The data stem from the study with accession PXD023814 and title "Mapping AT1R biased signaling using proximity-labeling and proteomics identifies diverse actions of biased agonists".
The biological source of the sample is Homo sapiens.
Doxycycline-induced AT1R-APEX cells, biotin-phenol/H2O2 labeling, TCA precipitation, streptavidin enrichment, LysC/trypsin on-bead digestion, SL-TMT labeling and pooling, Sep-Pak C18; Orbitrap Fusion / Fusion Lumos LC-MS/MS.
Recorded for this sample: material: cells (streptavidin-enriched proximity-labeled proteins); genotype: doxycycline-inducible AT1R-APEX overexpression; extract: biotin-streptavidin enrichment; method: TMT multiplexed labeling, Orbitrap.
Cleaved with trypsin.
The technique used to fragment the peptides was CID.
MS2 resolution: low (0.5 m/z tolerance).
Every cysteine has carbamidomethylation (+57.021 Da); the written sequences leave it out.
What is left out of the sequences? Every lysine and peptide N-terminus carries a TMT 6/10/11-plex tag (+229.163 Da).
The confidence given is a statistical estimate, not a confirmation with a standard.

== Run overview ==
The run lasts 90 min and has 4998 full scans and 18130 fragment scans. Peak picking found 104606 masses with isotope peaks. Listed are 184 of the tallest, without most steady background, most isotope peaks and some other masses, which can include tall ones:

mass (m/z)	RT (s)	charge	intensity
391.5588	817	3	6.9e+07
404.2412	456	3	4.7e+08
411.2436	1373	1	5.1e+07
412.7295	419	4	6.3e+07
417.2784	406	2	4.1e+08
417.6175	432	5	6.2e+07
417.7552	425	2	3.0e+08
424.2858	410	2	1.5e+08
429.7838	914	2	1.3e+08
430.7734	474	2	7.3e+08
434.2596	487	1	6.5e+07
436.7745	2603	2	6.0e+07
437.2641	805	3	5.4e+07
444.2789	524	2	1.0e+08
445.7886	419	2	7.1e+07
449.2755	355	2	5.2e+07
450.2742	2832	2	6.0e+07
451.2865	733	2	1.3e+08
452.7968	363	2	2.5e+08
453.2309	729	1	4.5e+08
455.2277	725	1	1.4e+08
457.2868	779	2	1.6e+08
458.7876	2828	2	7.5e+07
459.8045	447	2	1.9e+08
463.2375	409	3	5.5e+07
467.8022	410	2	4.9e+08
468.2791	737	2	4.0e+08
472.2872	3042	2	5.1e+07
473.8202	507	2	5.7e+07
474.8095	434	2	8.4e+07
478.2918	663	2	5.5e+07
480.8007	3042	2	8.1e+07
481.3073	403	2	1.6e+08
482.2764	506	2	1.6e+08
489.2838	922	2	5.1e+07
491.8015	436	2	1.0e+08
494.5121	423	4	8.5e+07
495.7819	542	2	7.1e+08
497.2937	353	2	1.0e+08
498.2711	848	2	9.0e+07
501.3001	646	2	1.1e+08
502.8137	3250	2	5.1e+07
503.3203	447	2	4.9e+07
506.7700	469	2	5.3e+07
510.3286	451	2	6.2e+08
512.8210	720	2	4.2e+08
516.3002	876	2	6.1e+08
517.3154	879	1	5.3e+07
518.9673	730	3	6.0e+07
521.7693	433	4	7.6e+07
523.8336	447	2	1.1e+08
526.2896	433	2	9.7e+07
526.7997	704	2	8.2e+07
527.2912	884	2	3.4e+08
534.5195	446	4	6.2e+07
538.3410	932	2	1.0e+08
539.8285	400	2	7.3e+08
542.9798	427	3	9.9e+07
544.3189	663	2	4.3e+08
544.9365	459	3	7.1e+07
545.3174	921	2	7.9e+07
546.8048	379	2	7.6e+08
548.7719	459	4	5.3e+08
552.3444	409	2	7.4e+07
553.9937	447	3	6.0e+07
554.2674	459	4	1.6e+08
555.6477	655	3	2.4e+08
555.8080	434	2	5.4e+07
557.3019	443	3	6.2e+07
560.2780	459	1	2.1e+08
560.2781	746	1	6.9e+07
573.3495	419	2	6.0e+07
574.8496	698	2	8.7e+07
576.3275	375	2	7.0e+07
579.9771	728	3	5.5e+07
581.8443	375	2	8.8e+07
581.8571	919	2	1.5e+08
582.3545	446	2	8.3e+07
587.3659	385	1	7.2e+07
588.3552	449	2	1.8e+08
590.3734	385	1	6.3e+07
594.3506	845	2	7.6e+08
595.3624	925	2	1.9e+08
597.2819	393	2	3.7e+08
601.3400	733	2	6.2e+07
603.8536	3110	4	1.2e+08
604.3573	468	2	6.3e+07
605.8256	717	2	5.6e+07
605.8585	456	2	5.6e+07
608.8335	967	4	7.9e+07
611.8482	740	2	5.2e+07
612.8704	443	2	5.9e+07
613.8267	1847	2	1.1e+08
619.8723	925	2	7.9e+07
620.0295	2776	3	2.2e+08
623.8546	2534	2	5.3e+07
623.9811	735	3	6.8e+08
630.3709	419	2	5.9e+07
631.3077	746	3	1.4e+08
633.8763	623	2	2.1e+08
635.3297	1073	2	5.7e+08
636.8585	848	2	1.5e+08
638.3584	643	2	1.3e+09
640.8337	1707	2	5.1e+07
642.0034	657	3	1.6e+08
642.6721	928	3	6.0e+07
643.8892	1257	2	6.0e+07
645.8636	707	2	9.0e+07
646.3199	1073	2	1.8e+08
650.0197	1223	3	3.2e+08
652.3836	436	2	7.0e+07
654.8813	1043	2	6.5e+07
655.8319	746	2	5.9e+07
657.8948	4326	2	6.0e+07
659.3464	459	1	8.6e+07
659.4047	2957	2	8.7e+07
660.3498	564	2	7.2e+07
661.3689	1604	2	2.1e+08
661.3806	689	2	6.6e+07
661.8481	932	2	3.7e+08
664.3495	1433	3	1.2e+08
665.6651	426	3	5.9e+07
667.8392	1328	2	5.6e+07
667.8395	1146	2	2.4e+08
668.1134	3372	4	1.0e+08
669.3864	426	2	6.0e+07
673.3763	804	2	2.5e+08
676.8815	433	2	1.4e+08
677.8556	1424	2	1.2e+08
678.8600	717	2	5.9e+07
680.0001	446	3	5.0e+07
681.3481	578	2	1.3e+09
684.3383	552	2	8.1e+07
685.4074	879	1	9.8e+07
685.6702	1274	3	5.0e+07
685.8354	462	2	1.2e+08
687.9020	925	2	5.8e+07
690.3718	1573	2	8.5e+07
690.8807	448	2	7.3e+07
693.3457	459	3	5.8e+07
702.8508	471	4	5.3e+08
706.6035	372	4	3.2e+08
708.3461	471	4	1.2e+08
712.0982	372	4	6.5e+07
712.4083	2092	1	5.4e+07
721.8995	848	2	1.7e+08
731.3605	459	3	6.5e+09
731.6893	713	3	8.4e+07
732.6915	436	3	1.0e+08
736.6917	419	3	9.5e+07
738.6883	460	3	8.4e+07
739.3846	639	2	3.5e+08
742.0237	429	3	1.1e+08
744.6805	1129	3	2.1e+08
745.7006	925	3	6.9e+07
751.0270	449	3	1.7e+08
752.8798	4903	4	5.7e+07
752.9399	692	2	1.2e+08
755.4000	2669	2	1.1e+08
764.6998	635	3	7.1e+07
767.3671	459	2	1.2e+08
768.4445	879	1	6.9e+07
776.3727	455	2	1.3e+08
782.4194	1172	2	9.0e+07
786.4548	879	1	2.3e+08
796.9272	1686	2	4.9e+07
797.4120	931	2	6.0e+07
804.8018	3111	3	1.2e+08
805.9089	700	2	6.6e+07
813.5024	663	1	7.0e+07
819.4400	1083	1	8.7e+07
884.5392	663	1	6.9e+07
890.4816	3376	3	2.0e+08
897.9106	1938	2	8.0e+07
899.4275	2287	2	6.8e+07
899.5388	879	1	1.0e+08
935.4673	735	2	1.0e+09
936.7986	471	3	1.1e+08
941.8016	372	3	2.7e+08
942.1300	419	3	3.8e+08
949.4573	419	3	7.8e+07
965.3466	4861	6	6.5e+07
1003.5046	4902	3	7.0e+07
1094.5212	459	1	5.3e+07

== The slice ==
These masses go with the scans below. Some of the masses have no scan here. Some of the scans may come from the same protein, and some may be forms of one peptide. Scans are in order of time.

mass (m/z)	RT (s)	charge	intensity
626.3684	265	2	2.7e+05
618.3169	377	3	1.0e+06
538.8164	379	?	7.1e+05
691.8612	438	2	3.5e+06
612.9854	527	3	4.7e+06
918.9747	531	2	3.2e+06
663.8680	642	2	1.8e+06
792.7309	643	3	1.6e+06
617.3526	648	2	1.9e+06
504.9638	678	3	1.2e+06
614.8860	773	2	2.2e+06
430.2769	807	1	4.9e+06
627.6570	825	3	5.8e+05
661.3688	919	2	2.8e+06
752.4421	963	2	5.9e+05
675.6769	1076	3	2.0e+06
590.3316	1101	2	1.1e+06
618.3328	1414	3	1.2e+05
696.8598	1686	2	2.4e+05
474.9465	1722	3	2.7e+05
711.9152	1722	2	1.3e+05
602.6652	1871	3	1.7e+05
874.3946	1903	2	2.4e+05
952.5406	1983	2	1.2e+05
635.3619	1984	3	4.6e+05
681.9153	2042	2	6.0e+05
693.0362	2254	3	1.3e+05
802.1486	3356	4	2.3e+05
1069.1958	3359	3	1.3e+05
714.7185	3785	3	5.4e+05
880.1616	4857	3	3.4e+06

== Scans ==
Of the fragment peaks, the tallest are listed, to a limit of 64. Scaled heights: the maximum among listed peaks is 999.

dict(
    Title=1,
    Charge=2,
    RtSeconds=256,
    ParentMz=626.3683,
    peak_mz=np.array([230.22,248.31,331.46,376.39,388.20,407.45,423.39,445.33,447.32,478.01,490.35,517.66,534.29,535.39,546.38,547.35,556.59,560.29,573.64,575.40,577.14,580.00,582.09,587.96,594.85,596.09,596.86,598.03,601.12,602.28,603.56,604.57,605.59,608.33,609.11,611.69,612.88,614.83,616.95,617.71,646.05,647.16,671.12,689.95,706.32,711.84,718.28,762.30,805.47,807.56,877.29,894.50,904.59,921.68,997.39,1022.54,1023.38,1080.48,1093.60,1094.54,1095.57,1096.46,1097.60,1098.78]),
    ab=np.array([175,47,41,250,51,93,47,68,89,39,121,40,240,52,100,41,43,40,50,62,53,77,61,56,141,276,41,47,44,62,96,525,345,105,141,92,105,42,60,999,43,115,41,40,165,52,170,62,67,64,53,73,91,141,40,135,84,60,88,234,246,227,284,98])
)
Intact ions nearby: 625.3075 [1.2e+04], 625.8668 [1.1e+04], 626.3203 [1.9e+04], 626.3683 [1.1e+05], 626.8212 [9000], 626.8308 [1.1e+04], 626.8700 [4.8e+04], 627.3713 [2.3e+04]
Top candidate: TNTTASAK, firm
Marked peaks:
- 376.39: y1
- 445.33: b2
- 447.32: y2
- 534.29: y3
- 535.39: y3 M+1
- 546.38: b3
- 547.35: b3 M+1
- 617.71: precursor-H2O^2
- 647.16: b4
- 706.32: y5
- 718.28: b5
- 805.47: b6
- 807.56: y6
- 904.59: y7-NH3
- 921.68: y7

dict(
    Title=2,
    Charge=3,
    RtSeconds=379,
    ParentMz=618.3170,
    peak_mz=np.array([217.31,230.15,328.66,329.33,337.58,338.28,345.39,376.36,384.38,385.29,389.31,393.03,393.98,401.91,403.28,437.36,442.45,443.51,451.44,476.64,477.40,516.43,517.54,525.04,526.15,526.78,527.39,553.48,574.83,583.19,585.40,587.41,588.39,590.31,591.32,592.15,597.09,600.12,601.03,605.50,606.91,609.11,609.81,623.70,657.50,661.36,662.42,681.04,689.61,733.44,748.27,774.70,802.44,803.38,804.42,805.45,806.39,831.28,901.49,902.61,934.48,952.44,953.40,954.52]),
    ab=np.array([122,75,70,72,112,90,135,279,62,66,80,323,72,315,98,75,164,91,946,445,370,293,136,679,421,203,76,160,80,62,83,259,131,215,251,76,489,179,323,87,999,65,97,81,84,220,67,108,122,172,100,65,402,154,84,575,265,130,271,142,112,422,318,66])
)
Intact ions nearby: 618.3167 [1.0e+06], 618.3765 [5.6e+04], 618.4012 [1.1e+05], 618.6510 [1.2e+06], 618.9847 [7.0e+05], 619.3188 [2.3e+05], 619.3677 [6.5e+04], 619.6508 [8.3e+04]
Top candidate: ATANSQVM[Oxidation]GSANSTLR, firm
Marked peaks:
- 384.38: b2-H2O
- 389.31: y3
- 401.91: b6^2
- 403.28: y8^2
- 451.44: b7^2
- 476.64: y9^2
- 525.04: b8^2
- 553.48: b9^2
- 587.41: b4
- 588.39: b4 M+1
- 590.31: y5
- 597.09: b10^2
- 661.36: y6
- 662.42: y6 M+1
- 689.61: b12^2
- 748.27: y7
- 802.44: b6
- 803.38: b6 M+1
- 805.45: y8
- 806.39: y8 M+1
- 901.49: b7
- 902.61: b7 M+1
- 934.48: y9-H2O
- 952.44: y9
- 953.40: y9 M+1

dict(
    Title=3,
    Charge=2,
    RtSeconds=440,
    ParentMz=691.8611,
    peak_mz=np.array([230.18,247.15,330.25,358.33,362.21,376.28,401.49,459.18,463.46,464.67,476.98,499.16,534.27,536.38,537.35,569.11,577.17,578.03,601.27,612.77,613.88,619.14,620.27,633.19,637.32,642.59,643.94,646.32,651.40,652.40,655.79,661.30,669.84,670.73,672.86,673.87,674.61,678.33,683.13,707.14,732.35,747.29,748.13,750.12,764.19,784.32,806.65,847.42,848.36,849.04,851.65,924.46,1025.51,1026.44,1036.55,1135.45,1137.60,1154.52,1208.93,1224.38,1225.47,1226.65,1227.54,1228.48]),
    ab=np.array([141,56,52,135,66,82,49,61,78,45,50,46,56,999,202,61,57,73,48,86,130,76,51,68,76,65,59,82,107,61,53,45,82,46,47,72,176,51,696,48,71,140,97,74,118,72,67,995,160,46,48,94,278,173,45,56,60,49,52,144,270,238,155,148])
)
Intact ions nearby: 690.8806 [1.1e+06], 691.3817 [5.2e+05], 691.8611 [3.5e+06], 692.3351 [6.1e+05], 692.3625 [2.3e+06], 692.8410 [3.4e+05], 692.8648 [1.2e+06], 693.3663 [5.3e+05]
Top candidate: QTCLDCK, firm
Marked peaks:
- 330.25: a1
- 358.33: b1 or y1-H2O
- 376.28: y1
- 459.18: b2
- 536.38: y2
- 537.35: y2 M+1
- 601.27: b3-H2O
- 651.40: y3
- 683.13: precursor-H2O^2
- 732.35: b4
- 847.42: b5
- 848.36: b5 M+1
- 924.46: y5
- 1025.51: y6
- 1026.44: y6 M+1

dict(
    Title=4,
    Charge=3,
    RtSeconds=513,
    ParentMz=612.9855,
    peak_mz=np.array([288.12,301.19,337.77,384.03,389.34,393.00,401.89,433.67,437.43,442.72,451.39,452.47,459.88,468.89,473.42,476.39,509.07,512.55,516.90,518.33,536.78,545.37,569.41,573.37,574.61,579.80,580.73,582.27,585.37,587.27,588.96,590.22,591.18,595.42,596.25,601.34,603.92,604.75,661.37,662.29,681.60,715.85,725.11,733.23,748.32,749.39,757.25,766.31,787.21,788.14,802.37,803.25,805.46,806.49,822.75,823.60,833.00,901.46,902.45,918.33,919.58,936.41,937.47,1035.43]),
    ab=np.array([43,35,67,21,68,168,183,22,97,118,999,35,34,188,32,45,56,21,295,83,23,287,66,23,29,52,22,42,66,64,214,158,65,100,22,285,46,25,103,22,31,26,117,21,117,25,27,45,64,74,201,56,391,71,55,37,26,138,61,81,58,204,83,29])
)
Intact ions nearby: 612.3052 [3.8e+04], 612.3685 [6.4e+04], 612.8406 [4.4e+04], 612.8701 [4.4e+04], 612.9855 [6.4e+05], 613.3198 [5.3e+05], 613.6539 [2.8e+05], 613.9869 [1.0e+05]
Compared with scan 2, this peptide measures about 15.99 Da lighter. Recurring here: scan 2's b6^2, b7, b7^2, y3, y5, y6, y7 and y8. Moved by the same mass, divided by the ion's charge: that scan's b8^2 to 516.90, b9^2 to 545.37, b10^2 to 588.96, y9 to 936.41, y9^2 to 468.89.
Top candidate: ATANSQVMGSANSTLR, firm
Marked peaks:
- 288.12: y2
- 301.19: b1
- 389.34: y3
- 401.89: b6^2
- 451.39: b7^2
- 468.89: y9^2
- 476.39: y4
- 516.90: b8^2
- 518.33: y10^2
- 545.37: b9^2
- 582.27: y11^2
- 587.27: b4
- 588.96: b10^2
- 590.22: y5
- 591.18: y5 M+1
- 661.37: y6
- 662.29: y6 M+1
- 725.11: b13^2
- 748.32: y7
- 749.39: y7 M+1
- 802.37: b6
- 803.25: b6 M+1
- 805.46: y8
- 806.49: y8 M+1
- 901.46: b7
- 902.45: b7 M+1
- 936.41: y9
- 937.47: y9 M+1
- 1035.43: y10

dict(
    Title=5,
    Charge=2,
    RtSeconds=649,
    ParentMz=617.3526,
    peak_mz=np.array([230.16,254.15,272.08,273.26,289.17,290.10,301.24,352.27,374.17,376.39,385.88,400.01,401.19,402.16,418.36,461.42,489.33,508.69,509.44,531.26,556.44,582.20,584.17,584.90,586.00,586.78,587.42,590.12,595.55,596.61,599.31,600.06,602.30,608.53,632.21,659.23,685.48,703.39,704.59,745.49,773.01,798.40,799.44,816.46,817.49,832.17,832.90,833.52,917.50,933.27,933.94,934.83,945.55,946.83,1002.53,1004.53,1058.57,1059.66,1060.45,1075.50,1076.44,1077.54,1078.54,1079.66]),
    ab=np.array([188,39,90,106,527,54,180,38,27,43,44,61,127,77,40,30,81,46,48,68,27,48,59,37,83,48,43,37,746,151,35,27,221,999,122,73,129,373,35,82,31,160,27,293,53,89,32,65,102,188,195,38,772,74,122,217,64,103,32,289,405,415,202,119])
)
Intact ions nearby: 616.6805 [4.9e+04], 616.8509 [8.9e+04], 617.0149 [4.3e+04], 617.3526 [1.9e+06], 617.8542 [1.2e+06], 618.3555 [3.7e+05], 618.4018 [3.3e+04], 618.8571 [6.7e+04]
Top candidate: ATSLTLEGGR, firm
Marked peaks:
- 272.08: y3-NH3
- 273.26: a1
- 289.17: y3
- 301.24: b1
- 374.17: a2
- 401.19: y4-NH3
- 489.33: b3
- 531.26: y5
- 602.30: b4
- 608.53: precursor-H2O^2
- 632.21: y6
- 685.48: b5-H2O
- 703.39: b5
- 704.59: b5 M+1
- 745.49: y7
- 798.40: b6-H2O
- 799.44: b6-H2O M+1
- 816.46: b6
- 817.49: b6 M+1
- 917.50: a7
- 945.55: b7
- 1002.53: b8
- 1059.66: b9

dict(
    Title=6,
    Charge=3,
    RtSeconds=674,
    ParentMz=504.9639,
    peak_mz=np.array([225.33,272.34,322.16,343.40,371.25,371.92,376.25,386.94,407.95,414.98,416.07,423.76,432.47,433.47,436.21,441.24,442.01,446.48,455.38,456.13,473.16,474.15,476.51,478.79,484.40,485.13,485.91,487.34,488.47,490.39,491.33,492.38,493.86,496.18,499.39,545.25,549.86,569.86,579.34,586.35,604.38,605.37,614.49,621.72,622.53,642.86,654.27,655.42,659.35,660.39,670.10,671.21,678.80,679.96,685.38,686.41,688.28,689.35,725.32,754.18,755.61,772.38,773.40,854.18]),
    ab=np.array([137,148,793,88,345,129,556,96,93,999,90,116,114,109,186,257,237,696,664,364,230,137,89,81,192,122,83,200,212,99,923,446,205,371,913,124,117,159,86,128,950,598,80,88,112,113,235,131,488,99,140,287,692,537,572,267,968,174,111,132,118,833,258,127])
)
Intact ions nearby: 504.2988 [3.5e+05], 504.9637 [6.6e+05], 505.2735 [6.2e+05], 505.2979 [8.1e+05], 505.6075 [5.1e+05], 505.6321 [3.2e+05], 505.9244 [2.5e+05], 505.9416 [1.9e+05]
Top candidate: IVNESHLDK, firm
Marked peaks:
- 343.40: b4^2
- 371.25: y4^2
- 376.25: y1
- 386.94: b5^2
- 414.98: y5^2
- 455.38: b6^2
- 491.33: y2
- 604.38: y3
- 685.38: b4
- 686.41: b4 M+1
- 772.38: b5
- 773.40: b5 M+1

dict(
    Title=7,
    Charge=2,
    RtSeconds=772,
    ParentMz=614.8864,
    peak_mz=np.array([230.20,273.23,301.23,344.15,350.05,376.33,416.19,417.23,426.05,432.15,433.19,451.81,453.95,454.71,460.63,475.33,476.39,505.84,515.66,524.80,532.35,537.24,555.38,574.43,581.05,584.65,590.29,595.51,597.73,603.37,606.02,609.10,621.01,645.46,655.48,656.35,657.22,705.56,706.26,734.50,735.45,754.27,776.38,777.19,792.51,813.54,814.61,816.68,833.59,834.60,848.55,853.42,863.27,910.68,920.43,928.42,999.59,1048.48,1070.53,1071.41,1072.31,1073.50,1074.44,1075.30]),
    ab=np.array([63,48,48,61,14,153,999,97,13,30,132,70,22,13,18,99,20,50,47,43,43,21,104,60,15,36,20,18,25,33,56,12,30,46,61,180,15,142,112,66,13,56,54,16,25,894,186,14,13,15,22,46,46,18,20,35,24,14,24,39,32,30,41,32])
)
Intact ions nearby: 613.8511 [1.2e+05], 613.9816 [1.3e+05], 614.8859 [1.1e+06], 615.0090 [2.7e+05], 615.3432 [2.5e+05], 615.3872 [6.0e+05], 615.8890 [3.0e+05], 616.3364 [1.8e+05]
Top candidate: ADPAAVVK, firm
Marked peaks:
- 273.23: a1
- 301.23: b1
- 376.33: y1
- 416.19: b2
- 417.23: b2 M+1
- 475.33: y2
- 476.39: y2 M+1
- 574.43: y3
- 606.02: precursor-H2O^2
- 645.46: y4
- 655.48: b5
- 813.54: y6
- 814.61: y6 M+1
- 853.42: b7

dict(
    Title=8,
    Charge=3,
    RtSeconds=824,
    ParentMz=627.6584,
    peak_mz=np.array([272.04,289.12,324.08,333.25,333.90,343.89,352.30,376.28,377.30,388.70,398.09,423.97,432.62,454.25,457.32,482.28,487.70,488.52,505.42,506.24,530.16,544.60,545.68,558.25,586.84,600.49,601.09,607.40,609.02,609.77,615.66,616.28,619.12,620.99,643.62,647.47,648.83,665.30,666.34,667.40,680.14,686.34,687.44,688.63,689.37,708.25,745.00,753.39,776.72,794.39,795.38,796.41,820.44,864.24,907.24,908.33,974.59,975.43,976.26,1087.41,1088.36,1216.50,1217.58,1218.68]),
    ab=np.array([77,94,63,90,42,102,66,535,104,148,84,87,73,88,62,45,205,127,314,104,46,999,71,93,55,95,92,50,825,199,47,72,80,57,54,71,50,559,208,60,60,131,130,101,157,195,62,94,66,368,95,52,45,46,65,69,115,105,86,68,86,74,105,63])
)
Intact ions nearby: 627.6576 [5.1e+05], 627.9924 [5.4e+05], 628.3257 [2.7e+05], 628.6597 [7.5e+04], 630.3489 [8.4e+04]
Top candidate: NLTQCQLECEK, firm
Marked peaks:
- 333.25: y3^2
- 376.28: y1
- 377.30: y1 M+1
- 423.97: b5^2
- 454.25: y5^2
- 457.32: b2
- 487.70: b6^2
- 505.42: y2
- 506.24: y2 M+1
- 544.60: b7^2
- 558.25: b3
- 609.02: b8^2
- 647.47: y3-H2O
- 665.30: y3
- 666.34: y3 M+1
- 686.34: b4
- 753.39: b10^2
- 794.39: y4
- 795.38: y4 M+1
- 974.59: b6
- 1087.41: b7
- 1216.50: b8

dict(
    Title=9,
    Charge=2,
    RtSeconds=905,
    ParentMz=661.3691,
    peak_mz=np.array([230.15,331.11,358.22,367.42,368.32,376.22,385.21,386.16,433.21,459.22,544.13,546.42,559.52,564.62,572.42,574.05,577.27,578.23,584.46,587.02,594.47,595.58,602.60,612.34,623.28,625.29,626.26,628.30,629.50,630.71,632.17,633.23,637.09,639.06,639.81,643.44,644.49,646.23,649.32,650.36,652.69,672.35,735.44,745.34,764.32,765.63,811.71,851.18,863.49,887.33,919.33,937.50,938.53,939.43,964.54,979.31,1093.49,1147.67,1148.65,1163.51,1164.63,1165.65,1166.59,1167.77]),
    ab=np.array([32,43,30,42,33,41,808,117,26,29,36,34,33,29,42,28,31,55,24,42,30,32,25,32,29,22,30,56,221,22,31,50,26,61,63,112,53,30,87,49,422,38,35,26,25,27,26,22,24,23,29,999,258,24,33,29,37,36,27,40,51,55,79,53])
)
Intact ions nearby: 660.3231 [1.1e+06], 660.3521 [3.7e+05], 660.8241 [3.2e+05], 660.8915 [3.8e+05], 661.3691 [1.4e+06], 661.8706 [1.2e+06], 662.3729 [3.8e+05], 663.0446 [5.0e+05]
Top candidate: TQIYSDPLR, firm
Marked peaks:
- 331.11: b1
- 385.21: y3
- 386.16: y3 M+1
- 459.22: b2
- 572.42: b3
- 652.69: precursor-H2O^2
- 735.44: b4
- 863.49: y7
- 937.50: b6
- 938.53: b6 M+1
- 1147.67: b8
- 1148.65: b8 M+1

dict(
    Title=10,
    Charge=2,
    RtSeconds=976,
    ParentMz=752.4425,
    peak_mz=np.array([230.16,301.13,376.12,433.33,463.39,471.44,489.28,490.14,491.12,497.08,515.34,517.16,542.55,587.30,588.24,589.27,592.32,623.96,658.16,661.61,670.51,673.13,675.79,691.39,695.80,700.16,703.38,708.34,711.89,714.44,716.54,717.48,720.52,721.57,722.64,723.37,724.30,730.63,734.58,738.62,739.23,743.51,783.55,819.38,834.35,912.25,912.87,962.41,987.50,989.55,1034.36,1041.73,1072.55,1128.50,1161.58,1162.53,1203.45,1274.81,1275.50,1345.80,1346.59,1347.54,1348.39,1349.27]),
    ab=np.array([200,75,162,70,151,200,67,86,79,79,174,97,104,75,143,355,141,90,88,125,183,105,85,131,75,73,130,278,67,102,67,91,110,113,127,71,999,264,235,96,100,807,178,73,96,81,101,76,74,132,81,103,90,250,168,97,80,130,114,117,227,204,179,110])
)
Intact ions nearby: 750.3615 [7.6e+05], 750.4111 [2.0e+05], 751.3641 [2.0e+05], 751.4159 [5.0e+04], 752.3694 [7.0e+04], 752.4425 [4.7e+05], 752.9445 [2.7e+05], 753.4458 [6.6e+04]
Top candidate: LQAQLEESK, firm
Marked peaks:
- 376.12: y1
- 463.39: y2
- 471.44: b2
- 542.55: b3
- 592.32: y3
- 670.51: b4
- 703.38: y4-H2O
- 721.57: y4
- 743.51: precursor-H2O^2
- 783.55: b5
- 834.35: y5
- 962.41: y6
- 1041.73: b7
- 1128.50: b8
- 1161.58: y8
- 1162.53: y8 M+1

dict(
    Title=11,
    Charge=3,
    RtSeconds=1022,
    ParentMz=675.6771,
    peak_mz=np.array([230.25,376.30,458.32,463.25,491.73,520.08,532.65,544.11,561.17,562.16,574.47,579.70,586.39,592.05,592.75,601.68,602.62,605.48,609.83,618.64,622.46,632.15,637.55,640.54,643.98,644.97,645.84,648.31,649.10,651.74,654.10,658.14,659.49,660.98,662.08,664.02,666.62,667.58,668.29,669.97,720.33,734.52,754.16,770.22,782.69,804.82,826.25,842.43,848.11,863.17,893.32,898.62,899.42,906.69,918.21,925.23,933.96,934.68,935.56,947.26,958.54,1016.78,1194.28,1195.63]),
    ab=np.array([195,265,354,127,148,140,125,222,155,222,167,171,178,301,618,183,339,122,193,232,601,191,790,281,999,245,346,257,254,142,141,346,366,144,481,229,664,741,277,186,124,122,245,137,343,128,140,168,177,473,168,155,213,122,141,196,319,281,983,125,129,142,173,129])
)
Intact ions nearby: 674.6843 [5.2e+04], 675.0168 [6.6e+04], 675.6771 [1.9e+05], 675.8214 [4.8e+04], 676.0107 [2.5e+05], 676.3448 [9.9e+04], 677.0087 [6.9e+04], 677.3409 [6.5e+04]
Top candidate: unidentified

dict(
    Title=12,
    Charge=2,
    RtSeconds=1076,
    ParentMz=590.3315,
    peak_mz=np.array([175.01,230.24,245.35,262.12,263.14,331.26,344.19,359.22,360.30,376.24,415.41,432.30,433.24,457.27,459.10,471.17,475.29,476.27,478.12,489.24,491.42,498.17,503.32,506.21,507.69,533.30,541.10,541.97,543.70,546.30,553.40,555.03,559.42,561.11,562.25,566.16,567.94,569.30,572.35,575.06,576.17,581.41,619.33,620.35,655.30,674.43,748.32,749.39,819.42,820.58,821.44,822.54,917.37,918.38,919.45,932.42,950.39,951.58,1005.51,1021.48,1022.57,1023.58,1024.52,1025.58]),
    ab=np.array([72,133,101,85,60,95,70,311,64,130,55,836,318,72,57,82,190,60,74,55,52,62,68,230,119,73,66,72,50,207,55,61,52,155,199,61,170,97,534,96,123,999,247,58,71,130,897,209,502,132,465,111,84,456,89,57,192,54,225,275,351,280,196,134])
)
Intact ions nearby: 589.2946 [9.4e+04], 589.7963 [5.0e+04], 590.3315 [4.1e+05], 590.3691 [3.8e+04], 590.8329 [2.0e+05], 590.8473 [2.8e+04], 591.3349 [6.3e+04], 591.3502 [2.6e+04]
Top candidate: EFIEAVSR, firm
Marked peaks:
- 175.01: y1
- 262.12: y2
- 331.26: a1
- 344.19: y3-NH3
- 359.22: b1
- 360.30: b1 M+1
- 432.30: y4
- 433.24: y4 M+1
- 478.12: a2
- 489.24: b2-NH3
- 506.21: b2
- 581.41: precursor-H2O^2
- 619.33: b3
- 620.35: b3 M+1
- 674.43: y6
- 748.32: b4
- 749.39: b4 M+1
- 819.42: b5
- 820.58: b5 M+1
- 821.44: y7
- 822.54: y7 M+1
- 918.38: b6
- 919.45: b6 M+1
- 1005.51: b7

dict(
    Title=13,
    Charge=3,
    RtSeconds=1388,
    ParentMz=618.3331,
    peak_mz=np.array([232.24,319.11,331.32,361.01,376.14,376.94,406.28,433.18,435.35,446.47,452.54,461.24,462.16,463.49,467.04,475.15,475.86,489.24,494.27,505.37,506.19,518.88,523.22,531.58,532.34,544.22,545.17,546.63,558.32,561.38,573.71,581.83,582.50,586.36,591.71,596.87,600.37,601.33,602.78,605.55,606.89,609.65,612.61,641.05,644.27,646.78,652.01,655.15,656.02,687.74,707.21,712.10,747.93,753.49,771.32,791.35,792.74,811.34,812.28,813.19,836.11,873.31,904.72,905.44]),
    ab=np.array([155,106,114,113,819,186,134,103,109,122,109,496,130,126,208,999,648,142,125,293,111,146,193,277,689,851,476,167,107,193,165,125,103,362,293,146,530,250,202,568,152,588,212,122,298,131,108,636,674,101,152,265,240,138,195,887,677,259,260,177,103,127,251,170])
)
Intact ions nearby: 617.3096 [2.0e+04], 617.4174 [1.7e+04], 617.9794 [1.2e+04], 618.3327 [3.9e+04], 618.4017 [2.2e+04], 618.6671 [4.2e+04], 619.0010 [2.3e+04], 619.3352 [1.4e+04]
Top candidate: QGEPGNHIFVLAEGR, firm
Marked peaks:
- 361.01: y3
- 475.15: b7^2
- 544.22: b3
- 605.55: b9^2
- 606.89: y11^2
- 644.27: y6
- 655.15: y12^2 or b10^2
- 791.35: y7
- 811.34: b13^2
- 812.28: b6

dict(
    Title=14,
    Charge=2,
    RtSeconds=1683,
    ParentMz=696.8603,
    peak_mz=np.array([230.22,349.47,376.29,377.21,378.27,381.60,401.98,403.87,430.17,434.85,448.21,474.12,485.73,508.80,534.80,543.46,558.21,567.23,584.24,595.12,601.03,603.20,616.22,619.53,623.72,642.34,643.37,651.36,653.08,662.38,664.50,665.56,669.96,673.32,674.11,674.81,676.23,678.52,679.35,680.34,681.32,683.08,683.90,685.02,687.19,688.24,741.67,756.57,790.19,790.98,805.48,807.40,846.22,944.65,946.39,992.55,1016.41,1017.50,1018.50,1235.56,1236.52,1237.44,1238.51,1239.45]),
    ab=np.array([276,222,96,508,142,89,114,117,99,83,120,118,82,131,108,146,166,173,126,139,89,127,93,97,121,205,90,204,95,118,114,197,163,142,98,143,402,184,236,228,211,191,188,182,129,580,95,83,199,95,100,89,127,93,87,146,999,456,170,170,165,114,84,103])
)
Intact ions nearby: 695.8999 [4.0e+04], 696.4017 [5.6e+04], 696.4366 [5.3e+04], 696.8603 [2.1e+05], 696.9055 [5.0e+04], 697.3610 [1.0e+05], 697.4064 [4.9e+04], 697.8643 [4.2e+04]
Top candidate: FPENVECLR, good
Marked peaks:
- 377.21: b1
- 378.27: b1 M+1
- 430.17: y3-H2O
- 448.21: y3
- 474.12: b2
- 508.80: y8^2
- 603.20: b3
- 676.23: y5
- 688.24: precursor-H2O^2
- 790.19: y6
- 1016.41: y8
- 1017.50: y8 M+1

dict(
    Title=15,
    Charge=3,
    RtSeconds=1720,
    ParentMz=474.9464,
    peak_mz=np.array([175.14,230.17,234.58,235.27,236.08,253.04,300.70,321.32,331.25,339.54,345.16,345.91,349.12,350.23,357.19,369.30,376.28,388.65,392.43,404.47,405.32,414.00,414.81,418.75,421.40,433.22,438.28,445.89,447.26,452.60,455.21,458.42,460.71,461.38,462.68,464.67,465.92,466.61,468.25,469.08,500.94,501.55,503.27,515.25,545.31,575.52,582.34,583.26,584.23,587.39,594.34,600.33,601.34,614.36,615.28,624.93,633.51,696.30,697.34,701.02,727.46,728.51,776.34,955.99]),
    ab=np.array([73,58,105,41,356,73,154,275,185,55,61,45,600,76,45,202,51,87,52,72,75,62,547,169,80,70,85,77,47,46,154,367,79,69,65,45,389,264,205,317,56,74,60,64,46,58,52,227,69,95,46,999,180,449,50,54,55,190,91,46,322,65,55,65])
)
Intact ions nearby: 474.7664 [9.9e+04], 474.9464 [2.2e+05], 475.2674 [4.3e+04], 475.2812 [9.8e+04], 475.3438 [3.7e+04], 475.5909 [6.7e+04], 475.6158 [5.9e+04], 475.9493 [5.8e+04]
Top candidate: AAELLLDHGVR, firm
Marked peaks:
- 175.14: y1
- 234.58: y4^2
- 331.25: y3
- 349.12: y6^2
- 405.32: y7^2
- 468.25: y4
- 469.08: precursor-H2O^3
- 583.26: y5
- 584.23: y5 M+1
- 614.36: b4
- 615.28: b4 M+1
- 624.93: b10^2
- 696.30: y6
- 697.34: y6 M+1
- 727.46: b5
- 728.51: b5 M+1

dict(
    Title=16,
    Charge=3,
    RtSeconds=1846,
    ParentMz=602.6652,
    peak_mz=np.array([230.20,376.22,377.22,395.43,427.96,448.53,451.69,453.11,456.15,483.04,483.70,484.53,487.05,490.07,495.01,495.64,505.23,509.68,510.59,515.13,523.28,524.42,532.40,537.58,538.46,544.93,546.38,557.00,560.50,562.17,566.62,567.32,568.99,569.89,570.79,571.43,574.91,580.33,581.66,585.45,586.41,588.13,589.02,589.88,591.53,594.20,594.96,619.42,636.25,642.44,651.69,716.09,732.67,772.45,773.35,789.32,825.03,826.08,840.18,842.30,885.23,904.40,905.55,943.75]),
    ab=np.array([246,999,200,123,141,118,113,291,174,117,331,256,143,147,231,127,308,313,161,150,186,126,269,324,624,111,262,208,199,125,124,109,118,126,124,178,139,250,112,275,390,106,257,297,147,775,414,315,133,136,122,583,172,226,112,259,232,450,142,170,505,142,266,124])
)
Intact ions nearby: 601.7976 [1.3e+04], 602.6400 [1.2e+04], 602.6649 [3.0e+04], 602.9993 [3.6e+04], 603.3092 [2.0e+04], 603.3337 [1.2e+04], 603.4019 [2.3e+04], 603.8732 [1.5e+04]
Top candidate: CSELQGIGLNEK, firm
Marked peaks:
- 376.22: y1
- 377.22: y1 M+1
- 451.69: y6^2
- 505.23: y2
- 509.68: b7^2
- 537.58: b8^2
- 588.13: b3-H2O
- 594.20: b9^2
- 619.42: y3
- 716.09: b11^2
- 789.32: y5
- 904.40: b6

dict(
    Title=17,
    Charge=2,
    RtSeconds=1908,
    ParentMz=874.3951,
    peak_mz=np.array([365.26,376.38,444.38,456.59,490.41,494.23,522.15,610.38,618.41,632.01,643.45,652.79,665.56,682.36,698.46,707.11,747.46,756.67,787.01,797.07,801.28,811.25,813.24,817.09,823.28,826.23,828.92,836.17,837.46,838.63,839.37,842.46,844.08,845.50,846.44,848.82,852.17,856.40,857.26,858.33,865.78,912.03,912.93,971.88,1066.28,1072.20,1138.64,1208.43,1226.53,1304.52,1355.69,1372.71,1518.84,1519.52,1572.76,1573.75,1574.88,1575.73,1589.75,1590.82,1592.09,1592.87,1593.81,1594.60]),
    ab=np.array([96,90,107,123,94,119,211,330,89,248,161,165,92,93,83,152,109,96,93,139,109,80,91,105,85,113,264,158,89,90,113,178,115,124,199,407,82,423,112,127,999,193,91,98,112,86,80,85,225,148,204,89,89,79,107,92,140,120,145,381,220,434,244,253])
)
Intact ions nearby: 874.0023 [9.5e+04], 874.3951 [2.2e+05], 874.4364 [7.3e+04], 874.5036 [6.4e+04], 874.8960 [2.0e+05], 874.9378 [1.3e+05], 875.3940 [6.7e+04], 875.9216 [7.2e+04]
Top candidate: YECMVCCELVR, firm
Marked peaks:
- 365.26: a1
- 494.23: a2
- 522.15: b2
- 682.36: b3
- 813.24: b4
- 836.17: y6
- 865.78: precursor-H2O^2
- 1066.28: y8
- 1072.20: b6
- 1208.43: y9-H2O
- 1226.53: y9
- 1355.69: y10

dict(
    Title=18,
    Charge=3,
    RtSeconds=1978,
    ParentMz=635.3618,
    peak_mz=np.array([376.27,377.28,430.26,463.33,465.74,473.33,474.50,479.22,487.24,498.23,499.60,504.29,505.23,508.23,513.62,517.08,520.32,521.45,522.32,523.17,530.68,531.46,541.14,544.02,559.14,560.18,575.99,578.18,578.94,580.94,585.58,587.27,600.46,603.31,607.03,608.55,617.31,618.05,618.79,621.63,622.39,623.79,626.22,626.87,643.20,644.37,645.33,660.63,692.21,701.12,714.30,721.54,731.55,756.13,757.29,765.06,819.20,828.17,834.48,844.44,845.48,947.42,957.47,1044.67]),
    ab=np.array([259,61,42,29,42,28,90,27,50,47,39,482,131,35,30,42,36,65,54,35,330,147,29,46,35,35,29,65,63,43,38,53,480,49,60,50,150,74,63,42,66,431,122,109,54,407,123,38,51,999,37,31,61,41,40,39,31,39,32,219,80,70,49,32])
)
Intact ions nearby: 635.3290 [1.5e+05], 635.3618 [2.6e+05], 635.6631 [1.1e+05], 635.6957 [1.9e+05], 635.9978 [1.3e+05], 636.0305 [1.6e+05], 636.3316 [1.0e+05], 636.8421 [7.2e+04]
Top candidate: SLTIPSESENIQK, firm
Marked peaks:
- 376.27: y1
- 377.28: y1 M+1
- 430.26: b2
- 474.50: y6^2
- 504.29: y2
- 505.23: y2 M+1
- 617.31: y3
- 626.22: b4-H2O
- 644.37: b4 or b10^2
- 701.12: b11^2
- 731.55: y4
- 947.42: y6
- 957.47: b7
- 1044.67: b8

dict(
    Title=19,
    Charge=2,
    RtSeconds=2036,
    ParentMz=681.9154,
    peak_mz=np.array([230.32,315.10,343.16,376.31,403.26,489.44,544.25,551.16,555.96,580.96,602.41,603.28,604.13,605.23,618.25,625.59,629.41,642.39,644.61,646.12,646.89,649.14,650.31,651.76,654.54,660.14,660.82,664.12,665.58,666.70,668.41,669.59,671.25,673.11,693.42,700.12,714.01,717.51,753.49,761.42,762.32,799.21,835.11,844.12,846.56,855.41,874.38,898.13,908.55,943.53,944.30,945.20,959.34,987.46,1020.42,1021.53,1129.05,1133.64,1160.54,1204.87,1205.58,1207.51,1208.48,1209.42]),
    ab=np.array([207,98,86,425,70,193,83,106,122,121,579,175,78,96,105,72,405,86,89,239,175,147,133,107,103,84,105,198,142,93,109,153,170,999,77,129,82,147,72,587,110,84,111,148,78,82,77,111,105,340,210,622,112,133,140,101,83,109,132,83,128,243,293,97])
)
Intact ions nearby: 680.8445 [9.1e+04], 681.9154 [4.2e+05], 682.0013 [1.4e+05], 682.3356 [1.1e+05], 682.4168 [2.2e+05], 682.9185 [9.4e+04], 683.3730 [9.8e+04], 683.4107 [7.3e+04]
Top candidate: LSSEDILK, firm
Marked peaks:
- 343.16: b1
- 376.31: y1
- 489.44: y2
- 602.41: y3
- 603.28: y3 M+1
- 673.11: precursor-H2O^2
- 717.51: y4
- 761.42: b5
- 762.32: b5 M+1
- 846.56: y5
- 874.38: b6
- 987.46: b7
- 1020.42: y7
- 1021.53: y7 M+1

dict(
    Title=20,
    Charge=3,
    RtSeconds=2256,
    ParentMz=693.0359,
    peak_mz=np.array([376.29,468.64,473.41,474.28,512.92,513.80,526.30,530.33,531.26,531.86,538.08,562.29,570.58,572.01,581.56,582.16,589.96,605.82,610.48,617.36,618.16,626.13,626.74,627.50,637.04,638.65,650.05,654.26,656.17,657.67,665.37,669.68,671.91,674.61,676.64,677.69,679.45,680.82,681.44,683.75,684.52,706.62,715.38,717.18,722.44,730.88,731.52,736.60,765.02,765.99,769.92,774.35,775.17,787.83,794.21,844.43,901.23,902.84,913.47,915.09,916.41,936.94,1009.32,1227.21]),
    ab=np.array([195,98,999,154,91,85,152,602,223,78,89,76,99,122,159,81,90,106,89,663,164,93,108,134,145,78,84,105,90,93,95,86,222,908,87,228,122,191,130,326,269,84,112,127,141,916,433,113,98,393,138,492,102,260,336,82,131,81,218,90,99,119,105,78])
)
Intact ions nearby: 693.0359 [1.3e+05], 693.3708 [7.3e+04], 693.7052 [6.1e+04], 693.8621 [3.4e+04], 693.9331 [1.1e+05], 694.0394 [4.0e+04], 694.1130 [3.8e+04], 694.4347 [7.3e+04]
Top candidate: EDQIADNFQGISGPK, firm
Marked peaks:
- 376.29: y1
- 473.41: y2
- 530.33: y3
- 531.26: y3 M+1
- 531.86: y8^2
- 582.16: b8^2
- 617.36: y4
- 674.61: b10^2
- 715.38: b4
- 730.88: b11^2
- 774.35: b12^2

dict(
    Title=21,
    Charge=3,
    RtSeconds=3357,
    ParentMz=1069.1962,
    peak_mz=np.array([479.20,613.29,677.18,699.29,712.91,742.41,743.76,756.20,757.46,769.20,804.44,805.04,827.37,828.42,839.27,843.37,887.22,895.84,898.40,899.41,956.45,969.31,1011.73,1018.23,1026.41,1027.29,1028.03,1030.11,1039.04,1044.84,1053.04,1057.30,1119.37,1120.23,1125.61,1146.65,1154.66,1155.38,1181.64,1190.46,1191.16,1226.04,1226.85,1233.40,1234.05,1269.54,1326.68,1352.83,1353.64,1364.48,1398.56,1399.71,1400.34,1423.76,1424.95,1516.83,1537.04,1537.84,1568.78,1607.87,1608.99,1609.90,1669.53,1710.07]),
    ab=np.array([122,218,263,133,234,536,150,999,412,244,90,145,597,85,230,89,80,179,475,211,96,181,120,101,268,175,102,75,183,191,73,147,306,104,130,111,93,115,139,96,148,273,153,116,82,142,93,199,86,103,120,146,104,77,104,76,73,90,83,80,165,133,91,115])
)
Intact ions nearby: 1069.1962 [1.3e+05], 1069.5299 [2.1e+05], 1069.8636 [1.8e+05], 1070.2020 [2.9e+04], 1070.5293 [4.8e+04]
Top candidate: GLAAAEPTANGGLALASIEDQGAAAGGYCGSR, firm
Marked peaks:
- 479.20: y4
- 613.29: b5
- 699.29: y6
- 742.41: b6
- 756.20: y7
- 804.44: b16^2
- 827.37: y8
- 828.42: y8 M+1
- 839.27: b7 or b17-H2O^2
- 898.40: y9
- 899.41: y9 M+1
- 969.31: y10
- 1011.73: b9
- 1026.41: y11
- 1027.29: y11 M+1
- 1119.37: b22^2
- 1125.61: b10
- 1190.46: b24^2
- 1226.04: b25^2
- 1269.54: y13
- 1352.83: b13
- 1353.64: b13 M+1
- 1364.48: b28^2
- 1398.56: y14
- 1423.76: b14
- 1537.04: b15
- 1607.87: b16
- 1669.53: y17

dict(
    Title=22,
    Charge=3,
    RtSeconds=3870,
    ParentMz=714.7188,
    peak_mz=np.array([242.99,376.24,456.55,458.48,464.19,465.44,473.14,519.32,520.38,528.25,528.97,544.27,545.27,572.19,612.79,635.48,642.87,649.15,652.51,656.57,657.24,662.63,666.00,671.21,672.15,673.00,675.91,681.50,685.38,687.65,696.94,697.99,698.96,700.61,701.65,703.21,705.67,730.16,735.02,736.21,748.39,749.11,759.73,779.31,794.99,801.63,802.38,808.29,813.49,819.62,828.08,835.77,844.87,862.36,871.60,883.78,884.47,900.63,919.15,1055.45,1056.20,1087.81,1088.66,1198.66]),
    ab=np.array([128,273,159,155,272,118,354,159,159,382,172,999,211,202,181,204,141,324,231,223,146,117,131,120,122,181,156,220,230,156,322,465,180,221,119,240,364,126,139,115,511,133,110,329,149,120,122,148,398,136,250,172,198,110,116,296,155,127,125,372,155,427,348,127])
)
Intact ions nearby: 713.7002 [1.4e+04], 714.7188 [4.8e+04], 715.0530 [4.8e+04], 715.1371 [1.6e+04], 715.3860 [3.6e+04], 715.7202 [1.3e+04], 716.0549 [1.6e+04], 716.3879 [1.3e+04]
Top candidate: VNELQNQPLELDTMLR, good
Marked peaks:
- 520.38: y4
- 544.27: y9^2 or a3
- 572.19: b3
- 635.48: y5
- 685.38: b4
- 697.99: b10^2
- 748.39: y6
- 813.49: b5
- 862.36: b13^2
- 919.15: b14-H2O^2
- 1055.45: b7
- 1087.81: y9
- 1088.66: y9 M+1

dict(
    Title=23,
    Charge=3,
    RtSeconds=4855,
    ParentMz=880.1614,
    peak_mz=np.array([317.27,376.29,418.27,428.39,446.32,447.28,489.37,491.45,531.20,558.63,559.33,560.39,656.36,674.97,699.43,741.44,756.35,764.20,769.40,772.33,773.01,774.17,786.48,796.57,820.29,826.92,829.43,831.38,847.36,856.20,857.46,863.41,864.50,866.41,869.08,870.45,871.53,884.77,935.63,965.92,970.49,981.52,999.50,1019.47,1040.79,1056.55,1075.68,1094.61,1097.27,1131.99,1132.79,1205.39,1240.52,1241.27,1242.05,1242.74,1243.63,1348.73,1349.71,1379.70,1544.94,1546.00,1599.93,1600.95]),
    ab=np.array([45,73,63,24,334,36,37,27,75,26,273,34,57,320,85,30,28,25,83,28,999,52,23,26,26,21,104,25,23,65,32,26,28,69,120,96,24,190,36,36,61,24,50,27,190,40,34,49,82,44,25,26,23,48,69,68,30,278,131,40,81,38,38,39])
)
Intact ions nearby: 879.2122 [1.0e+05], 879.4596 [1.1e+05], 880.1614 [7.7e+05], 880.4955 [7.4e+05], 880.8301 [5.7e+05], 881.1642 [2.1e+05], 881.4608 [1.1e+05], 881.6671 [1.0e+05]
Top candidate: SELPLDPLPVPTEEGNPLLK plus a sodium ion in place of a proton (+21.982 Da), site not determined, good
Marked peaks:
- 317.27: b1
- 376.29: y1
- 418.27: a2
- 446.32: b2
- 447.28: b2 M+1
- 489.37: y2
- 559.33: b3
- 560.39: b3 M+1
- 656.36: b4
- 674.97: y10^2
- 699.43: y4
- 769.40: b5
- 773.01: y12^2
- 796.57: y5-NH3
- 829.43: y13^2
- 866.41: b6-H2O
- 869.08: y14-H2O^2
- 870.45: y6
- 871.53: y6 M+1
- 884.77: b14^2 or b6
- 935.63: y15^2
- 970.49: b16^2
- 999.50: y7
- 1040.79: y17^2
- 1075.68: b18^2
- 1094.61: b8
- 1097.27: y18^2
- 1348.73: y10
- 1349.71: y10 M+1
- 1544.94: y12
- 1546.00: y12 M+1

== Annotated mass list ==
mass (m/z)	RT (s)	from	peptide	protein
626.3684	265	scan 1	TNTTASAK	TCOF1
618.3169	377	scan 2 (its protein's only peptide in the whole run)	ATANSQVM[Oxidation]GSANSTLR	GPRC5C (rests on one peptide)
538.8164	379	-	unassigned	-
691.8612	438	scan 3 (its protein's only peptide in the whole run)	QTCLDCK	RFFL (rests on one peptide)
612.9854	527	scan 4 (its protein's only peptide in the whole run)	ATANSQVMGSANSTLR	GPRC5C (rests on one peptide)
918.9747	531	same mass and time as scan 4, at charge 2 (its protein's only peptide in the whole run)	ATANSQVMGSANSTLR	GPRC5C (rests on one peptide)
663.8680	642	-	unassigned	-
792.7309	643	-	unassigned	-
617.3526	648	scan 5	ATSLTLEGGR	USP32
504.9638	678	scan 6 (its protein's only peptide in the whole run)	IVNESHLDK	CCP110 (rests on one peptide)
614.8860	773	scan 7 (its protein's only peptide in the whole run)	ADPAAVVK	AFAP1 (rests on one peptide)
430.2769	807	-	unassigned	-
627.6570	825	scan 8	NLTQCQLECEK	PIBF1
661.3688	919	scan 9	TQIYSDPLR	DOCK11
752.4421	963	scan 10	LQAQLEESK	PIBF1
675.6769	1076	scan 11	unassigned	-
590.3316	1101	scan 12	EFIEAVSR	DOP1B
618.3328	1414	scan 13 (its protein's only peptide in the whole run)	QGEPGNHIFVLAEGR	PRKG2 (rests on one peptide)
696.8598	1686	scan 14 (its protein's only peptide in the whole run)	FPENVECLR	IFT88 (rests on one peptide)
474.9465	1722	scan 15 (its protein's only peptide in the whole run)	AAELLLDHGVR	PPP1R16B (rests on one peptide)
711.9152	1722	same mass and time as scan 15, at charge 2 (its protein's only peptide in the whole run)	AAELLLDHGVR	PPP1R16B (rests on one peptide)
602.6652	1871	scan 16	CSELQGIGLNEK	SYNE2
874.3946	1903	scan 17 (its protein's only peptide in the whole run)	YECMVCCELVR	NFX1 (rests on one peptide)
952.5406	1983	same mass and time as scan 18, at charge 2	SLTIPSESENIQK	FARP1
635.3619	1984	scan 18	SLTIPSESENIQK	FARP1
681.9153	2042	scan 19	LSSEDILK	DOCK11
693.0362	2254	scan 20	EDQIADNFQGISGPK	OXR1
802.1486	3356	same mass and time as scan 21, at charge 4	GLAAAEPTANGGLALASIEDQGAAAGGYCGSR	SLC1A5
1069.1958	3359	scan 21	GLAAAEPTANGGLALASIEDQGAAAGGYCGSR	SLC1A5
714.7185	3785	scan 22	VNELQNQPLELDTMLR	SYNE2
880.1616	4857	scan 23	SELPLDPLPVPTEEGNPLLK with a sodium ion in place of a proton (+21.982 Da) (unlocalised)	SLC1A5

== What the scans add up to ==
- Scans 8 and 10: 2 peptides of Progesterone-induced-blocking factor 1 (PIBF1, Q8WXW3). These scans cover residues 344-352 and 480-490 of its 757 residues.
- Scans 9 and 19: 2 peptides of Dedicator of cytokinesis protein 11 (DOCK11, Q5JSL3). These scans cover residues 54-62 and 559-566 of its 2073 residues.
- Scans 16 and 22: 2 peptides of Nesprin-2 (SYNE2, Q8WXH0). These scans cover residues 2436-2451 and 5586-5597 of its 6885 residues.
- Scans 21 and 23: 2 peptides of Neutral amino acid transporter B(0) (SLC1A5, Q15758). These scans cover residues 11-42 and 503-522 of its 541 residues.